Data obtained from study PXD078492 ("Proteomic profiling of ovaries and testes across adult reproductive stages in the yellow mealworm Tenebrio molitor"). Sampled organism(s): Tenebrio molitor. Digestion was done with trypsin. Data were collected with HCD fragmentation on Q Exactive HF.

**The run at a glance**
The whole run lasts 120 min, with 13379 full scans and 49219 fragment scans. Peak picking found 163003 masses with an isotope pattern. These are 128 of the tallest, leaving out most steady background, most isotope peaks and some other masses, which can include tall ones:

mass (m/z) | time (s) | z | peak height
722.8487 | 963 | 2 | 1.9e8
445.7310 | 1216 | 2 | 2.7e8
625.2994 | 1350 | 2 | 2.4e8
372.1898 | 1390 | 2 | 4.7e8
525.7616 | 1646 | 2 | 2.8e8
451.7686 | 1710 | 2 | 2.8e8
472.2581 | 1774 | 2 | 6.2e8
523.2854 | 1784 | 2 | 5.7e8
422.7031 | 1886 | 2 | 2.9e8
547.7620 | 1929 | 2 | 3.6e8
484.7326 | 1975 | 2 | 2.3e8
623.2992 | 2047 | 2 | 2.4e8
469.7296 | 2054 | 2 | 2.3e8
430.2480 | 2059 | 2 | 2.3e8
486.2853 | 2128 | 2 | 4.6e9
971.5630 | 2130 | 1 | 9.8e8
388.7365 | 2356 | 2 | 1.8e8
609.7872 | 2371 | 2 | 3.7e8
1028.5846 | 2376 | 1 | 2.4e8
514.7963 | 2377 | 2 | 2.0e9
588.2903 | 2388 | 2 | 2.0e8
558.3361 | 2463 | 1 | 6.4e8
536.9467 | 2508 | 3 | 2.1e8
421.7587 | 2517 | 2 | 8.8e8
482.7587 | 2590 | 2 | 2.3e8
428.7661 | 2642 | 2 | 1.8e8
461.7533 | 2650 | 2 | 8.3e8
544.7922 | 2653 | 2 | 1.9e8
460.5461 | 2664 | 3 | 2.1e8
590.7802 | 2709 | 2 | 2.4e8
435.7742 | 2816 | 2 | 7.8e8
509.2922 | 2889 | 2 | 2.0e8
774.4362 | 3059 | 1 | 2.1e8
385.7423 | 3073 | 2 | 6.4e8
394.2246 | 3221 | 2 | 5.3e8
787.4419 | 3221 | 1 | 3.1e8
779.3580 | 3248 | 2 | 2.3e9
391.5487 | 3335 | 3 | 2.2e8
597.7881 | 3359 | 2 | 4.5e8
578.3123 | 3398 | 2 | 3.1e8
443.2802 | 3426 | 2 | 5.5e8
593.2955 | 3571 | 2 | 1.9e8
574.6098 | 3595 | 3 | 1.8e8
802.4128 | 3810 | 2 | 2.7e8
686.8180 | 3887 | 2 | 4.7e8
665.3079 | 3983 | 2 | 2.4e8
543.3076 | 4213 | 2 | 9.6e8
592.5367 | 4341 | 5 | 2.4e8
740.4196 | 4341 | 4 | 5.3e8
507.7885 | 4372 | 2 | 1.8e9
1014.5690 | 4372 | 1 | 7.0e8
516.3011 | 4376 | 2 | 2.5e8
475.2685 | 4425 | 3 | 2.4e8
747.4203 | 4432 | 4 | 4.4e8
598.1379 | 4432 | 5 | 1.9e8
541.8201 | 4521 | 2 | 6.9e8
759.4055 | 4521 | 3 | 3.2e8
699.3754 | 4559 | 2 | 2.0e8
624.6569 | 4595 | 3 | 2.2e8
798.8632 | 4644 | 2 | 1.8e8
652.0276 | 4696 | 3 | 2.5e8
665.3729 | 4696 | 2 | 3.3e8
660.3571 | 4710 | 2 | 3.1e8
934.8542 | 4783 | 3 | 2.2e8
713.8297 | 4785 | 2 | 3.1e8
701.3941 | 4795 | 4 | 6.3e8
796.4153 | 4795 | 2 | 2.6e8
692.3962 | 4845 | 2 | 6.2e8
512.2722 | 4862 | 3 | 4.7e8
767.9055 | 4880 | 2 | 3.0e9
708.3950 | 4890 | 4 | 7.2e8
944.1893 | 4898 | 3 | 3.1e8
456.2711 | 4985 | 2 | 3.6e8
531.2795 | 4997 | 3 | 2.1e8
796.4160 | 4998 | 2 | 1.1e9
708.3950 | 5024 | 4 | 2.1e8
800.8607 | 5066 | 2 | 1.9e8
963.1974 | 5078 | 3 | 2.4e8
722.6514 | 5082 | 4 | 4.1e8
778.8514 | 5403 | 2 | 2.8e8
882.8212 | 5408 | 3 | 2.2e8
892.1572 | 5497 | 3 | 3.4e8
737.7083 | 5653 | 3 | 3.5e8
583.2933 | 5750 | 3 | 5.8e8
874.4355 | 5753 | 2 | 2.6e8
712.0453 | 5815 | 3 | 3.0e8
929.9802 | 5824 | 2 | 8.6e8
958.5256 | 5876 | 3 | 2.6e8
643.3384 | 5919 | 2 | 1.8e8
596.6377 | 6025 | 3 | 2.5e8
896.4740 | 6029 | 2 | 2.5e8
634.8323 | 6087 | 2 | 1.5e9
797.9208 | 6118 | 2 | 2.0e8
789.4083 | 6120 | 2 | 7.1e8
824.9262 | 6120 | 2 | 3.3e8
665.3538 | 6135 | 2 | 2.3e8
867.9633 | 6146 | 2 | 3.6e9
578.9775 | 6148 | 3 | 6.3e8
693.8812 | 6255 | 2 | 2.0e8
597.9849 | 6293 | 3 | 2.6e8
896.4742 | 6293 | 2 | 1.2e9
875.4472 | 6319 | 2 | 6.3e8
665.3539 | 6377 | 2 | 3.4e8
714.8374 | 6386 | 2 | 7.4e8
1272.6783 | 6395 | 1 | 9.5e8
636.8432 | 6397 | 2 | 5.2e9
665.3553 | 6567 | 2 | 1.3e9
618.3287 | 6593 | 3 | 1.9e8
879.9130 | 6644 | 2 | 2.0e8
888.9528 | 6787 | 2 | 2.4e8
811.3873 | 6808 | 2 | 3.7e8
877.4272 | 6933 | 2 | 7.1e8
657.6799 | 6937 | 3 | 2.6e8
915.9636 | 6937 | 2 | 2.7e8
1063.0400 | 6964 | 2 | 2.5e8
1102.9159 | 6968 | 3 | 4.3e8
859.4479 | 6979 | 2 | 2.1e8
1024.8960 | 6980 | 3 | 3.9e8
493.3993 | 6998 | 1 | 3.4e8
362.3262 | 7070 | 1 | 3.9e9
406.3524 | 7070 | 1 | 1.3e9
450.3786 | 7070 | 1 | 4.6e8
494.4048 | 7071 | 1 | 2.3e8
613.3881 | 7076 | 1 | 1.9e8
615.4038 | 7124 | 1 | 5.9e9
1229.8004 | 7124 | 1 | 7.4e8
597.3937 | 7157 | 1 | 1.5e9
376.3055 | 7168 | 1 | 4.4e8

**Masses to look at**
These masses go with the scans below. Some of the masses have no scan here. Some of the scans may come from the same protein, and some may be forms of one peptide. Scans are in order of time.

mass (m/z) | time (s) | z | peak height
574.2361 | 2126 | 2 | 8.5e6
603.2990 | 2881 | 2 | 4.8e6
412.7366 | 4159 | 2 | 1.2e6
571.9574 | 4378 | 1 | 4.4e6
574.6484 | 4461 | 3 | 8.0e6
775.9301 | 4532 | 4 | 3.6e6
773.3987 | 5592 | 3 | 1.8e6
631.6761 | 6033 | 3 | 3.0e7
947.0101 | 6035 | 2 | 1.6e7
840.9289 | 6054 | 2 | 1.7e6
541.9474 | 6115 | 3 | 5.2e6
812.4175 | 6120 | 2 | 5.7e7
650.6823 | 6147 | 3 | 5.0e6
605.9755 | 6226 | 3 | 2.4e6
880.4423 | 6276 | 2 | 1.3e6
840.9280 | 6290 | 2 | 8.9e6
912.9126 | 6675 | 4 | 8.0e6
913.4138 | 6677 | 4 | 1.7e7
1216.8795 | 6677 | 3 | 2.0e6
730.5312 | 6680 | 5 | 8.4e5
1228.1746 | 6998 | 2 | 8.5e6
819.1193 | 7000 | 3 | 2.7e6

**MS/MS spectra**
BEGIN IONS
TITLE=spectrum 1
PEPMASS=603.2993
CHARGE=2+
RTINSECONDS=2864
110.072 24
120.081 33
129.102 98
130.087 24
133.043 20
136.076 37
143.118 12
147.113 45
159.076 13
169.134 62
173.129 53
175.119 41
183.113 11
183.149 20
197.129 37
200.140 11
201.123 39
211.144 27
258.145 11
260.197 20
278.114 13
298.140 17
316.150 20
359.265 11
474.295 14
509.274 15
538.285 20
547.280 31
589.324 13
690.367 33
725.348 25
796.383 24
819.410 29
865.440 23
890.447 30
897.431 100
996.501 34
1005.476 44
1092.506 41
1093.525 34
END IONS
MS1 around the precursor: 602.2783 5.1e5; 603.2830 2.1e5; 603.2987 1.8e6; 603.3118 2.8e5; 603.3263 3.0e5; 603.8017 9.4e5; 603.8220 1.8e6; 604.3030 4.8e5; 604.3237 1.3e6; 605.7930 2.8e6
Matches: {"LSDAETDDVLK": 0.99}
From: EF-hand domain-containing protein (GEV33_002994, A0A8J6HSE7)
Explained peaks: 129.102 y1-H2O, 130.087 y1-NH3, 147.113 y1, 173.129 a2, 183.113 b2-H2O, 201.123 b2, 260.197 y2, 298.140 b3-H2O, 316.150 b3, 359.265 y3, 474.295 y4, 589.324 y5, 690.367 y6, 819.410 y7, 890.447 y8, 1005.476 y9, 1092.506 y10
Probably co-isolated: IPVTASESFQK (2+), giving 211.144 b2, 509.274 y4, 725.348 y6, 796.383 y7, 897.431 y8, 996.501 y9

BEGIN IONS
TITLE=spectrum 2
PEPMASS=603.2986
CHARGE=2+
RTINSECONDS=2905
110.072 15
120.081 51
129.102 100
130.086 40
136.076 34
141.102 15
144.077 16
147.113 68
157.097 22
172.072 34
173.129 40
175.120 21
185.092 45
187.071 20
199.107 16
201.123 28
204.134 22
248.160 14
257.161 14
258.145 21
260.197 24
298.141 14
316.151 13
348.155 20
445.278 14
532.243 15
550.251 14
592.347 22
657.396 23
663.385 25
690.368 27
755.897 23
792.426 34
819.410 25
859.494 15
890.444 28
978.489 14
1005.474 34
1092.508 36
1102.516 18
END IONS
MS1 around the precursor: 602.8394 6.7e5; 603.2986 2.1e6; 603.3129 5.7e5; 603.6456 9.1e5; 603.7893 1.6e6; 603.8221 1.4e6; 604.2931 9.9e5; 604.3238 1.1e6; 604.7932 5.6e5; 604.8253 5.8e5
Same precursor as scan 1. The peaks in common include scan 1's b3, y1, y2, y6, y7, y8, y9 and y10.
Matches: {"LSDAETDDVLK": 0.99}
From: EF-hand domain-containing protein (GEV33_002994, A0A8J6HSE7)
Explained peaks: 129.102 y1-H2O, 130.086 y1-NH3, 147.113 y1, 173.129 a2, 201.123 b2, 260.197 y2, 298.141 b3-H2O, 316.151 b3, 690.368 y6, 819.410 y7, 890.444 y8, 1005.474 y9, 1092.508 y10

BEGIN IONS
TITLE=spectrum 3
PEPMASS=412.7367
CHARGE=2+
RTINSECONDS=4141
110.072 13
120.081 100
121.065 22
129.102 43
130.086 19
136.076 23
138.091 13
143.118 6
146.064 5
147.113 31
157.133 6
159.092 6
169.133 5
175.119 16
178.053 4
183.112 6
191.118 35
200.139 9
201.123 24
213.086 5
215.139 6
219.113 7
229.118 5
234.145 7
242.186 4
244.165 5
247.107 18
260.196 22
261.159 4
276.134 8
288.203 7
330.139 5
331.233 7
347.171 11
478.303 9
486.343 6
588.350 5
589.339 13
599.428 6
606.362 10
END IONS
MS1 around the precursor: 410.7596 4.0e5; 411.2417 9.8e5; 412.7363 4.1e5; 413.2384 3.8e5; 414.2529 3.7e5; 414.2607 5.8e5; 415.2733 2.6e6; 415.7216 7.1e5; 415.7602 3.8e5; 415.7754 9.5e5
Matches: {"AFQFALK": 0.99}
From: Kinesin-like protein Klp68D (GEV33_010102, A0A8J6HDH9)
Explained peaks: 120.081 immonium F, 129.102 y1-H2O, 130.086 y1-NH3, 147.113 y1, 191.118 a2, 219.113 b2, 242.186 y2-H2O, 260.196 y2, 276.134 int(FQ), 331.233 y3, 347.171 b3, 478.303 y4, 589.339 y5-NH3, 606.362 y5

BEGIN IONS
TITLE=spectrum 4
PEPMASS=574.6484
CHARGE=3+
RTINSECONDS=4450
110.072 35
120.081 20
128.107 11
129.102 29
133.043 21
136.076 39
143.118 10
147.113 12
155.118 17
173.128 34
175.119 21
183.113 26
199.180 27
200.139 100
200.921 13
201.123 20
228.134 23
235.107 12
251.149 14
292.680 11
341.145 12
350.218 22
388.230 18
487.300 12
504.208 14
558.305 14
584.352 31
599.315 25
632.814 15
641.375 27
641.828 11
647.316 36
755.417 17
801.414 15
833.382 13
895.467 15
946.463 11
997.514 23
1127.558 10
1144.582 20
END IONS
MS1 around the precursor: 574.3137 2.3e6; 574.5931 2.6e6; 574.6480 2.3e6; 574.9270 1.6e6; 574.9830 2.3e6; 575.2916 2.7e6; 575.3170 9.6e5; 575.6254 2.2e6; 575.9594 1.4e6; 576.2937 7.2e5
Matches: {"[+57.0215]-LLSQVAEKMASTMKK": 0.25, "LLSQVAEKM[+57.0215]ASTMKK": 0.05}
From: Kinesin-like protein Klp68D (GEV33_010102, A0A8J6HDH9), if the peptide is right
Explained peaks under the best match: 129.102 y1-H2O, 143.118 a1, 147.113 y1, 599.315 b11-H2O^2

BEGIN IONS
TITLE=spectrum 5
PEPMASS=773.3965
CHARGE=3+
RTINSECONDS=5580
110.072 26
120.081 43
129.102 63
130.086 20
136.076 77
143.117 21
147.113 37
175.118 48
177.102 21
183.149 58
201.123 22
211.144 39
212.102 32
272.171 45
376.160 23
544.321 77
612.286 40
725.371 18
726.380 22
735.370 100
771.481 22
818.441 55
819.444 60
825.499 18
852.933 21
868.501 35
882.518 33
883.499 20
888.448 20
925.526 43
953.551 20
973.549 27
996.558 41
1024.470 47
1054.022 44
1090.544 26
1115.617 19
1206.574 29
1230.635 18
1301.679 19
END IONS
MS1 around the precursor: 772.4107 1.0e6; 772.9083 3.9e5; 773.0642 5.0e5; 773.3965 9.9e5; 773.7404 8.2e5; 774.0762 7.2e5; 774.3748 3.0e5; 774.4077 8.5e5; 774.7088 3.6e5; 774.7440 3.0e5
Matches: {"LPPSFASASSAADAASDKINQIR via the M+1 peak": 0.90}
From: Kinesin-like protein Klp68D (GEV33_010102, A0A8J6HDH9)
Explained peaks: 120.081 immonium F, 175.118 y1, 183.149 a2, 211.144 b2, 735.370 y22^3, 771.481 y6, 852.933 y17^2, 868.501 y7-H2O, 888.448 y18^2, 973.549 y8, 1054.022 y21^2, 1115.617 y10, 1230.635 y11, 1301.679 y12

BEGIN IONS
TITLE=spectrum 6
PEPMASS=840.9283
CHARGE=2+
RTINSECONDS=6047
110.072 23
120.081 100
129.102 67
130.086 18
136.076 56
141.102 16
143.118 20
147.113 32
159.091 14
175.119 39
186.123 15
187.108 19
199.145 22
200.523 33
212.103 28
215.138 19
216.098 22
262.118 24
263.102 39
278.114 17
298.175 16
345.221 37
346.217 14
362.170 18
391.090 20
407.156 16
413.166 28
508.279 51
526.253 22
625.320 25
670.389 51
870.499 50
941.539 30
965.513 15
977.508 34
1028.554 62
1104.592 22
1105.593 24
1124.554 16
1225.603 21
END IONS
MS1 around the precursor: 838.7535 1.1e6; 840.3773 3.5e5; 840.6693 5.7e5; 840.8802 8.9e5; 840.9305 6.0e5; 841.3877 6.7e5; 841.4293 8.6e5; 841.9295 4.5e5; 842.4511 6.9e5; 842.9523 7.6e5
Matches: {"FDVSQYAPEE[+57.0215]IVVK": 0.20, "FDVSQYAPE[+57.0215]EIVVK": 0.20}
From: SHSP domain-containing protein (GEV33_008110, A0A8J6HHD5), if the peptide is right
Explained peaks under the best match: 120.081 immonium F, 129.102 y1-H2O, 130.086 y1-NH3, 136.076 immonium Y, 147.113 y1, 263.102 b2, 362.170 b3, 413.166 int(PEE[+57.0215]), 526.253 int(PEE[+57.0215]I), 625.320 int(PEE[+57.0215]IV), 870.499 y7, 941.539 y8, 1104.592 y9, 1105.593 y9 isotope

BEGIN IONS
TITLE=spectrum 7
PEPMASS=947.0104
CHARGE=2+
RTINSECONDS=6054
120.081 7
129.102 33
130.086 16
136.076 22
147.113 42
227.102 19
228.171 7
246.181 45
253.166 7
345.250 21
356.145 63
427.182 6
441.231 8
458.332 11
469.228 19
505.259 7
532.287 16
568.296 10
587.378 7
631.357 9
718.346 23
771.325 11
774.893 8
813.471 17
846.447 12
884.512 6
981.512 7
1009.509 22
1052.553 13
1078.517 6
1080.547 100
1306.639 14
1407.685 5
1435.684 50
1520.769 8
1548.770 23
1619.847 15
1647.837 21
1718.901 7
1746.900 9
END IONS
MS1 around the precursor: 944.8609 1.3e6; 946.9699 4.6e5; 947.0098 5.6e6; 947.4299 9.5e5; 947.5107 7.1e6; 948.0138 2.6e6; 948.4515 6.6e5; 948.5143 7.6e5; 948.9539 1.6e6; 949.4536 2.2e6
Matches: {"LRFDVSQYAPEEIVVK": 0.99}
From: SHSP domain-containing protein (GEV33_008110, A0A8J6HHD5)
Explained peaks: 120.081 immonium F, 129.102 y1-H2O, 130.086 y1-NH3, 136.076 immonium Y, 147.113 y1, 227.102 int(PE), 228.171 y2-H2O, 246.181 y2, 253.166 b2-NH3, 345.250 y3, 356.145 int(PEE), 427.182 int(APEE), 458.332 y4, 469.228 int(PEEI), 505.259 b8^2, 532.287 b4, 568.296 int(PEEIV), 587.378 y5, 631.357 b5, 718.346 b12^2, 774.893 b13^2, 813.471 y7, 846.447 b7, 884.512 y8, 981.512 a8, 1009.509 b8, 1052.553 a9, 1080.547 b9, 1306.639 b11, 1407.685 a12, 1435.684 b12, 1520.769 a13, 1548.770 b13, 1619.847 a14, 1647.837 b14, 1718.901 a15, 1746.900 b15

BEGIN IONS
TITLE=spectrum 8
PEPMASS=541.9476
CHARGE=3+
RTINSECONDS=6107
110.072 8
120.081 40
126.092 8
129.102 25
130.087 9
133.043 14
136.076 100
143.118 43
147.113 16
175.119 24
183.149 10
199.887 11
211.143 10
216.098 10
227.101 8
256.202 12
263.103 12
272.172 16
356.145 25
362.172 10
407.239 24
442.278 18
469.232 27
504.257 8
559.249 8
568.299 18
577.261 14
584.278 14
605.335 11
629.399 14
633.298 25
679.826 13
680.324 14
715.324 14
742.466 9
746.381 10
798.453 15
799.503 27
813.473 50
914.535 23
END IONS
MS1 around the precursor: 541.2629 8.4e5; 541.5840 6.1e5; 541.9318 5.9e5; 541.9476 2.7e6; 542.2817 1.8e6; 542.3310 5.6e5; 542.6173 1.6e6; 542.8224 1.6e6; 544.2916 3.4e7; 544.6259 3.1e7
Against scan 7, this peptide measures about 269.19 Da lighter. Shared peaks include that scan's y1 and y7. Moved by the same mass: scan 7's b4 to 263.103 (b2 here), b5 to 362.172 (b3 here), b7 to 577.261 (b5 here).
Matches: {"FDVSQYAPEEIVVK": 0.90}
From: SHSP domain-containing protein (GEV33_008110, A0A8J6HHD5)
Explained peaks: 120.081 immonium F, 129.102 y1-H2O, 130.087 y1-NH3, 136.076 immonium Y, 147.113 y1, 263.103 b2, 356.145 int(PEE), 362.172 b3, 407.239 y7^2, 469.232 int(PEEI), 559.249 b5-H2O, 568.299 int(PEEIV), 577.261 b5, 813.473 y7

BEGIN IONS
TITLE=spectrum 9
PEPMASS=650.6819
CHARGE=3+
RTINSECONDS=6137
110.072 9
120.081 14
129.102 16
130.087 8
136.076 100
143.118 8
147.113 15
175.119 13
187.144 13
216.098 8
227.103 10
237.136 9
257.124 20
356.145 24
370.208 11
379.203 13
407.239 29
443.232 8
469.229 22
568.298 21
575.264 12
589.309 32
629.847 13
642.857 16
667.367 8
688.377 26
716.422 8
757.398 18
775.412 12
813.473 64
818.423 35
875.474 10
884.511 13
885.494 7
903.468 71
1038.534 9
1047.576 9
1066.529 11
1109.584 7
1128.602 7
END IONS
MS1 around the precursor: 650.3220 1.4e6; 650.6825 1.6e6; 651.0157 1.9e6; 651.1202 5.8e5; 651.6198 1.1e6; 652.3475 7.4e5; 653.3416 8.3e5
Against scan 7, this peptide measures about 57.02 Da heavier. Shared peaks include that scan's y1, y7 and y8. Moved by the same mass: scan 7's b4 to 589.309, b5 to 688.377, b7 to 903.468, b8 to 1066.529.
Matches: {"[+57.0215]-LRFDVSQYAPEEIVVK": 0.60, "LRFD[+57.0215]VSQYAPEEIVVK": 0.10}
From: SHSP domain-containing protein (GEV33_008110, A0A8J6HHD5), if the peptide is right
Explained peaks under the best match: 120.081 immonium F, 129.102 y1-H2O, 130.087 y1-NH3, 136.076 immonium Y, 143.118 a1, 147.113 y1, 216.098 int(SQ), 227.103 int(PE), 356.145 int(PEE), 379.203 b6-H2O^2, 407.239 y7^2, 443.232 b7-H2O^2, 469.229 int(PEEI), 568.298 int(PEEIV), 589.309 b4, 667.367 int(PEEIVV), 688.377 b5, 716.422 y6, 757.398 b6-H2O, 775.412 b6, 813.473 y7, 875.474 a7, 884.511 y8, 903.468 b7, 1038.534 a8, 1047.576 y9, 1066.529 b8

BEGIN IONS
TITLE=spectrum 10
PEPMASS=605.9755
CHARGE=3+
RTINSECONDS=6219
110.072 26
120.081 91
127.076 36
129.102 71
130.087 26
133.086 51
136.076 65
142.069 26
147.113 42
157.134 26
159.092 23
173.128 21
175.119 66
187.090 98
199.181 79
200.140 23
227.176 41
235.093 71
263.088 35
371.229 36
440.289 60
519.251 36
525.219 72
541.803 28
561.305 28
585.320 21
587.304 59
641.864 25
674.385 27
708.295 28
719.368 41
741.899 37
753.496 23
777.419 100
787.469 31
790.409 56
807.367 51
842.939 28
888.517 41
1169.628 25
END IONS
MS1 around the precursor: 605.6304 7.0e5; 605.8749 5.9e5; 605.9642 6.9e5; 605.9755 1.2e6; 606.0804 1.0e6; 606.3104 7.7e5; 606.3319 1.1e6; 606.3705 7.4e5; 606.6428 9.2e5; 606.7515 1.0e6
Matches: {"MMAAELSH[+57.0215]TLLSLGER": 0.90}
From: EF-hand domain-containing protein (GEV33_002994, A0A8J6HSE7)
Explained peaks: 110.072 immonium H, 175.119 y1, 235.093 a2, 263.088 b2, 371.229 int(LSLG), 541.803 y9^2, 561.305 y5, 585.320 y10^2, 641.864 y11^2, 674.385 y6, 719.368 b13-H2O^2, 741.899 y13^2, 777.419 y14^2, 787.469 y7, 842.939 y15^2, 888.517 y8, 1169.628 y10

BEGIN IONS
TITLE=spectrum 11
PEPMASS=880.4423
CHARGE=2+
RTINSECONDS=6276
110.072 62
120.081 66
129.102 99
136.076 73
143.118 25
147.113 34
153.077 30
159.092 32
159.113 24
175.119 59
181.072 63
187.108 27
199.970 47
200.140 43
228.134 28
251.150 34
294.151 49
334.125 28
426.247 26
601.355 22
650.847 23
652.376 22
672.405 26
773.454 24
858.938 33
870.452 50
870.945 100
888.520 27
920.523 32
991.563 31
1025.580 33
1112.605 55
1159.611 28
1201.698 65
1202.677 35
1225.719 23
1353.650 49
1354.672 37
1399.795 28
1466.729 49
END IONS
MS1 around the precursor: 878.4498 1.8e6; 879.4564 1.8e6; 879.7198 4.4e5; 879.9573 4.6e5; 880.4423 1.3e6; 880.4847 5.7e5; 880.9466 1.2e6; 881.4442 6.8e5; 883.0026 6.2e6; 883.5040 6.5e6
Matches: {"MMAAELSHTLLSLGER via the M+1 peak": 0.70}
From: EF-hand domain-containing protein (GEV33_002994, A0A8J6HSE7), if the peptide is right
Explained peaks: 110.072 immonium H, 175.119 y1, 334.125 b3, 870.945 precursor-H2O^2, 888.520 y8, 1025.580 y9, 1112.605 y10

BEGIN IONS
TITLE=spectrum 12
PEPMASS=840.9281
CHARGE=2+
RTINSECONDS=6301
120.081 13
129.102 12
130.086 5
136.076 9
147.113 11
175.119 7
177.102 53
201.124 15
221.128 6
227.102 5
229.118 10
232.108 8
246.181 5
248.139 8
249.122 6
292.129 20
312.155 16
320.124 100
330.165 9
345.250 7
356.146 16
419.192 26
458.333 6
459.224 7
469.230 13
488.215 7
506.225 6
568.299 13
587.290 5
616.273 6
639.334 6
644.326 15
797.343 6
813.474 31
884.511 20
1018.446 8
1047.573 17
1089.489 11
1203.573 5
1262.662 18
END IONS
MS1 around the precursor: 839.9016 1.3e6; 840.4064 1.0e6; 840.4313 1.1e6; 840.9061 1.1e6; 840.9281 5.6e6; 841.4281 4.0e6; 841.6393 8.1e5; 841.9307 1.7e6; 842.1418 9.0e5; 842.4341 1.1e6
Relative to scan 8, this peptide measures about 57.02 Da heavier. Recurring here: that scan's y1 and y7. Moved by the same mass: that scan's b2 to 320.124, b3 to 419.192.
Matches: {"[+57.0215]-FDVSQYAPEEIVVK": 0.70, "FD[+57.0215]VSQYAPEEIVVK": 0.05}
From: SHSP domain-containing protein (GEV33_008110, A0A8J6HHD5), if the peptide is right
Explained peaks under the best match: 120.081 immonium F, 129.102 y1-H2O, 130.086 y1-NH3, 136.076 immonium Y, 147.113 y1, 177.102 a1, 227.102 int(PE), 246.181 y2, 292.129 a2, 320.124 b2, 345.250 y3, 356.146 int(PEE), 419.192 b3, 458.333 y4, 469.230 int(PEEI), 488.215 b4-H2O, 506.225 b4, 568.299 int(PEEIV), 616.273 b5-H2O, 797.343 b6, 813.474 y7, 884.511 y8, 1047.573 y9, 1262.662 y11

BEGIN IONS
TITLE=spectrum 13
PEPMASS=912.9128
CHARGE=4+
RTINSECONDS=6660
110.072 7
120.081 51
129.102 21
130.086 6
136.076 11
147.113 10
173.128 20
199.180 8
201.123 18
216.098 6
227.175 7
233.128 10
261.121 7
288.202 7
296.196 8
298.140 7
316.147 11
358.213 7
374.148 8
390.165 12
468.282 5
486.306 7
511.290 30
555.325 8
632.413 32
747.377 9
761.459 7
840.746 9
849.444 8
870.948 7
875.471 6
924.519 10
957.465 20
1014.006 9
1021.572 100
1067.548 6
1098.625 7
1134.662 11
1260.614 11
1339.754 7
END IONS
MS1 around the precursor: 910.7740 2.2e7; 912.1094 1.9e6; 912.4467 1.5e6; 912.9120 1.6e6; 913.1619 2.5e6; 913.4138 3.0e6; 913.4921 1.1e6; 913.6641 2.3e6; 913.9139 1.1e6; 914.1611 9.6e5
Against scan 1, this peptide measures about 2443.04 Da heavier. The peaks in common include scan 1's b2, b3 and y1.
Matches: {"LSDAETDDVLKDC[+57.0215]MDQEDDDGFIPYEPFLKK": 0.90}
From: EF-hand domain-containing protein (GEV33_002994, A0A8J6HSE7)
Explained peaks: 120.081 immonium F, 129.102 y1-H2O, 130.086 y1-NH3, 136.076 immonium Y, 147.113 y1, 173.128 a2, 201.123 b2, 298.140 b3-H2O, 316.147 b3, 358.213 int(FIP), 390.165 int(PYE), 486.306 int(PFLK), 511.290 y8^2, 632.413 y5, 761.459 y6, 924.519 y7, 1021.572 y8, 1134.662 y9

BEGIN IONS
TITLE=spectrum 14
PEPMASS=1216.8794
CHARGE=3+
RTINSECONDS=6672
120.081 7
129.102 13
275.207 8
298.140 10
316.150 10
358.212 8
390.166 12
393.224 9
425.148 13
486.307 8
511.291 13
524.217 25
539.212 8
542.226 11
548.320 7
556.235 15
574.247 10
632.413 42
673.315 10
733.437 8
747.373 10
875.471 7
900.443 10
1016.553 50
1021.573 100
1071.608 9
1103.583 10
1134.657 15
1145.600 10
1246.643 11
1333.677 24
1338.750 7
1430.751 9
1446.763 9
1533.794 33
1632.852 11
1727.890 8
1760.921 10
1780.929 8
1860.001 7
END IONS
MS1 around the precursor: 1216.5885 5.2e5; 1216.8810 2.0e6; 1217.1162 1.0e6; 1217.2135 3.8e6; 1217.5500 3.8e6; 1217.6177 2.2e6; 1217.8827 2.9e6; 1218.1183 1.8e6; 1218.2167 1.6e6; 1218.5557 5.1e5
Same neutral mass as scan 13, in a different charge state and at about the same time. Recurring here: that scan's b3, y5, y8, y8^2 and y9.
Matches: {"LSDAETDDVLKDC[+57.0215]MDQEDDDGFIPYEPFLKK": 0.60}
From: EF-hand domain-containing protein (GEV33_002994, A0A8J6HSE7), if the peptide is right
Explained peaks: 120.081 immonium F, 129.102 y1-H2O, 275.207 y2, 298.140 b3-H2O, 316.150 b3, 358.212 int(FIP), 390.166 int(PYE), 486.307 int(PFLK), 511.291 y8^2, 632.413 y5, 747.373 int(PYEPFL), 1021.573 y8, 1134.657 y9, 1338.750 y11

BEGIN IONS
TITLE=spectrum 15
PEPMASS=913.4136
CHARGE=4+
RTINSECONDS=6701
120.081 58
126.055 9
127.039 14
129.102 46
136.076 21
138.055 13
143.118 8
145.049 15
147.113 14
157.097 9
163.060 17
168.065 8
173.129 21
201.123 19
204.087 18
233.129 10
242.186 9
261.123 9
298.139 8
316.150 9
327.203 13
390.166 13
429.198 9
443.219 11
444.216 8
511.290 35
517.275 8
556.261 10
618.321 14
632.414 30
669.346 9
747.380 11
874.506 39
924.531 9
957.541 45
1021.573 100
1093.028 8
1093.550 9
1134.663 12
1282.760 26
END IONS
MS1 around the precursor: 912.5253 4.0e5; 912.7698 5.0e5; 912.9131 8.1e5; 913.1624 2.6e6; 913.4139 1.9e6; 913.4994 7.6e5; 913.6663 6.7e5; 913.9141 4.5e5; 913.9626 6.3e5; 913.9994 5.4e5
Matches: {"LSDAETDDVLKDC[+57.0215]MDQEDDDGFIPYEPFLKK via the M+2 peak": 0.60}
From: EF-hand domain-containing protein (GEV33_002994, A0A8J6HSE7), if the peptide is right
Explained peaks: 120.081 immonium F, 129.102 y1-H2O, 136.076 immonium Y, 147.113 y1, 173.129 a2, 201.123 b2, 233.129 int(PY-CO), 242.186 int(LK), 261.123 int(PY), 298.139 b3-H2O, 316.150 b3, 390.166 int(PYE), 511.290 y8^2, 632.414 y5, 1021.573 y8, 1134.663 y9

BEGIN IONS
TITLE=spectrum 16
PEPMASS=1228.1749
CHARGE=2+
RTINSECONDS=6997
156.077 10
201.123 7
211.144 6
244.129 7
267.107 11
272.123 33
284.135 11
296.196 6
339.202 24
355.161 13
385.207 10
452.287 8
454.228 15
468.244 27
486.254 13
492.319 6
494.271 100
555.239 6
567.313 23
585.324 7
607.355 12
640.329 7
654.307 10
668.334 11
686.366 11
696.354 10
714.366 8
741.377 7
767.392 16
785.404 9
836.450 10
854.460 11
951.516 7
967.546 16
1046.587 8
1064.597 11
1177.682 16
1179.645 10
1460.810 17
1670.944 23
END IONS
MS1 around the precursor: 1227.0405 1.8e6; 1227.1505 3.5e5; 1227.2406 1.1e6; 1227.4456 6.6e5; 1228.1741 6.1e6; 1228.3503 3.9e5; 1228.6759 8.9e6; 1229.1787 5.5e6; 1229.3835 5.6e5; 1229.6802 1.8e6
Matches: {"DGVLTVEAPLPAITAGETLIPIQH": 0.99}
From: SHSP domain-containing protein (GEV33_008110, A0A8J6HHD5)
Explained peaks: 156.077 y1, 201.123 int(TV), 211.144 int(PL), 244.129 a3, 267.107 y2-NH3, 272.123 b3, 284.135 y2, 339.202 int(PIQ), 385.207 b4, 452.287 int(IPIQ), 468.244 b5-H2O, 486.254 b5, 492.319 int(PLPAI), 494.271 y4, 567.313 b6-H2O, 585.324 b6, 607.355 y5, 686.366 a7, 696.354 b7-H2O, 714.366 b7, 767.392 b8-H2O, 785.404 b8, 1179.645 y11, 1460.810 y14, 1670.944 y16

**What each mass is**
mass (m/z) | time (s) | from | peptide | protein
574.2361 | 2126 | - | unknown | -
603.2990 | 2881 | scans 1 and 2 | LSDAETDDVLK | EF-hand domain-containing protein (A0A8J6HSE7)
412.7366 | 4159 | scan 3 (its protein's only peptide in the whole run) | AFQFALK | Kinesin-like protein Klp68D (A0A8J6HDH9) (rests on one peptide)
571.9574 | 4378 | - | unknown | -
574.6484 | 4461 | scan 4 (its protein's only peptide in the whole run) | [+57.0215]-LLSQVAEKMASTMKK (only a guess) | Kinesin-like protein Klp68D (A0A8J6HDH9), if the peptide is right (rests on one peptide)
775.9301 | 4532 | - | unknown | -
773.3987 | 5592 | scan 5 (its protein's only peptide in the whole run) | LPPSFASASSAADAASDKINQIR via the M+1 peak | Kinesin-like protein Klp68D (A0A8J6HDH9) (rests on one peptide)
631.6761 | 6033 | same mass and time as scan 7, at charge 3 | LRFDVSQYAPEEIVVK | SHSP domain-containing protein (A0A8J6HHD5)
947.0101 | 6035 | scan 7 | LRFDVSQYAPEEIVVK | SHSP domain-containing protein (A0A8J6HHD5)
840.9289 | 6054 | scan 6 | FDVSQYAPEE[+57.0215]IVVK (only a guess) | SHSP domain-containing protein (A0A8J6HHD5), if the peptide is right
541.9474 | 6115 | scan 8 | FDVSQYAPEEIVVK | SHSP domain-containing protein (A0A8J6HHD5)
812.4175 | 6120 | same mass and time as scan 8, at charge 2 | FDVSQYAPEEIVVK | SHSP domain-containing protein (A0A8J6HHD5)
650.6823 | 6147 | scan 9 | [+57.0215]-LRFDVSQYAPEEIVVK (uncertain) | SHSP domain-containing protein (A0A8J6HHD5), if the peptide is right
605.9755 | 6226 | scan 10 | MMAAELSH[+57.0215]TLLSLGER | EF-hand domain-containing protein (A0A8J6HSE7)
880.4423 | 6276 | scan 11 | MMAAELSHTLLSLGER via the M+1 peak (uncertain) | EF-hand domain-containing protein (A0A8J6HSE7), if the peptide is right
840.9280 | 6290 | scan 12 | [+57.0215]-FDVSQYAPEEIVVK (uncertain) | SHSP domain-containing protein (A0A8J6HHD5), if the peptide is right
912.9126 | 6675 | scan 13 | LSDAETDDVLKDC[+57.0215]MDQEDDDGFIPYEPFLKK | EF-hand domain-containing protein (A0A8J6HSE7)
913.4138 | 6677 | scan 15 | LSDAETDDVLKDC[+57.0215]MDQEDDDGFIPYEPFLKK via the M+2 peak (uncertain) | EF-hand domain-containing protein (A0A8J6HSE7), if the peptide is right
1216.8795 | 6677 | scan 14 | LSDAETDDVLKDC[+57.0215]MDQEDDDGFIPYEPFLKK (uncertain) | EF-hand domain-containing protein (A0A8J6HSE7), if the peptide is right
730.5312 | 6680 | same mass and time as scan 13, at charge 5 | LSDAETDDVLKDC[+57.0215]MDQEDDDGFIPYEPFLKK | EF-hand domain-containing protein (A0A8J6HSE7)
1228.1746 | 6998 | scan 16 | DGVLTVEAPLPAITAGETLIPIQH | SHSP domain-containing protein (A0A8J6HHD5)
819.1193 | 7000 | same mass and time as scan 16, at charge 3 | DGVLTVEAPLPAITAGETLIPIQH | SHSP domain-containing protein (A0A8J6HHD5)

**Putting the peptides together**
- Scans 1, 2, 10 and 13: 3 peptides of EF-hand domain-containing protein (GEV33_002994, A0A8J6HSE7). These scans cover residues 1-47 of its 50 residues. Scans 11, 14 and 15 may belong here too.
- Scans 3 and 5: 2 peptides of Kinesin-like protein Klp68D (GEV33_010102, A0A8J6HDH9). These scans cover residues 1016-1038 and 1732-1738 of its 2456 residues. Scan 4 may belong here too.
- Scans 7, 8 and 16: 3 peptides of SHSP domain-containing protein (GEV33_008110, A0A8J6HHD5). These scans cover residues 106-121 and 168-191 of its 191 residues. Scans 6, 9 and 12 may belong here too.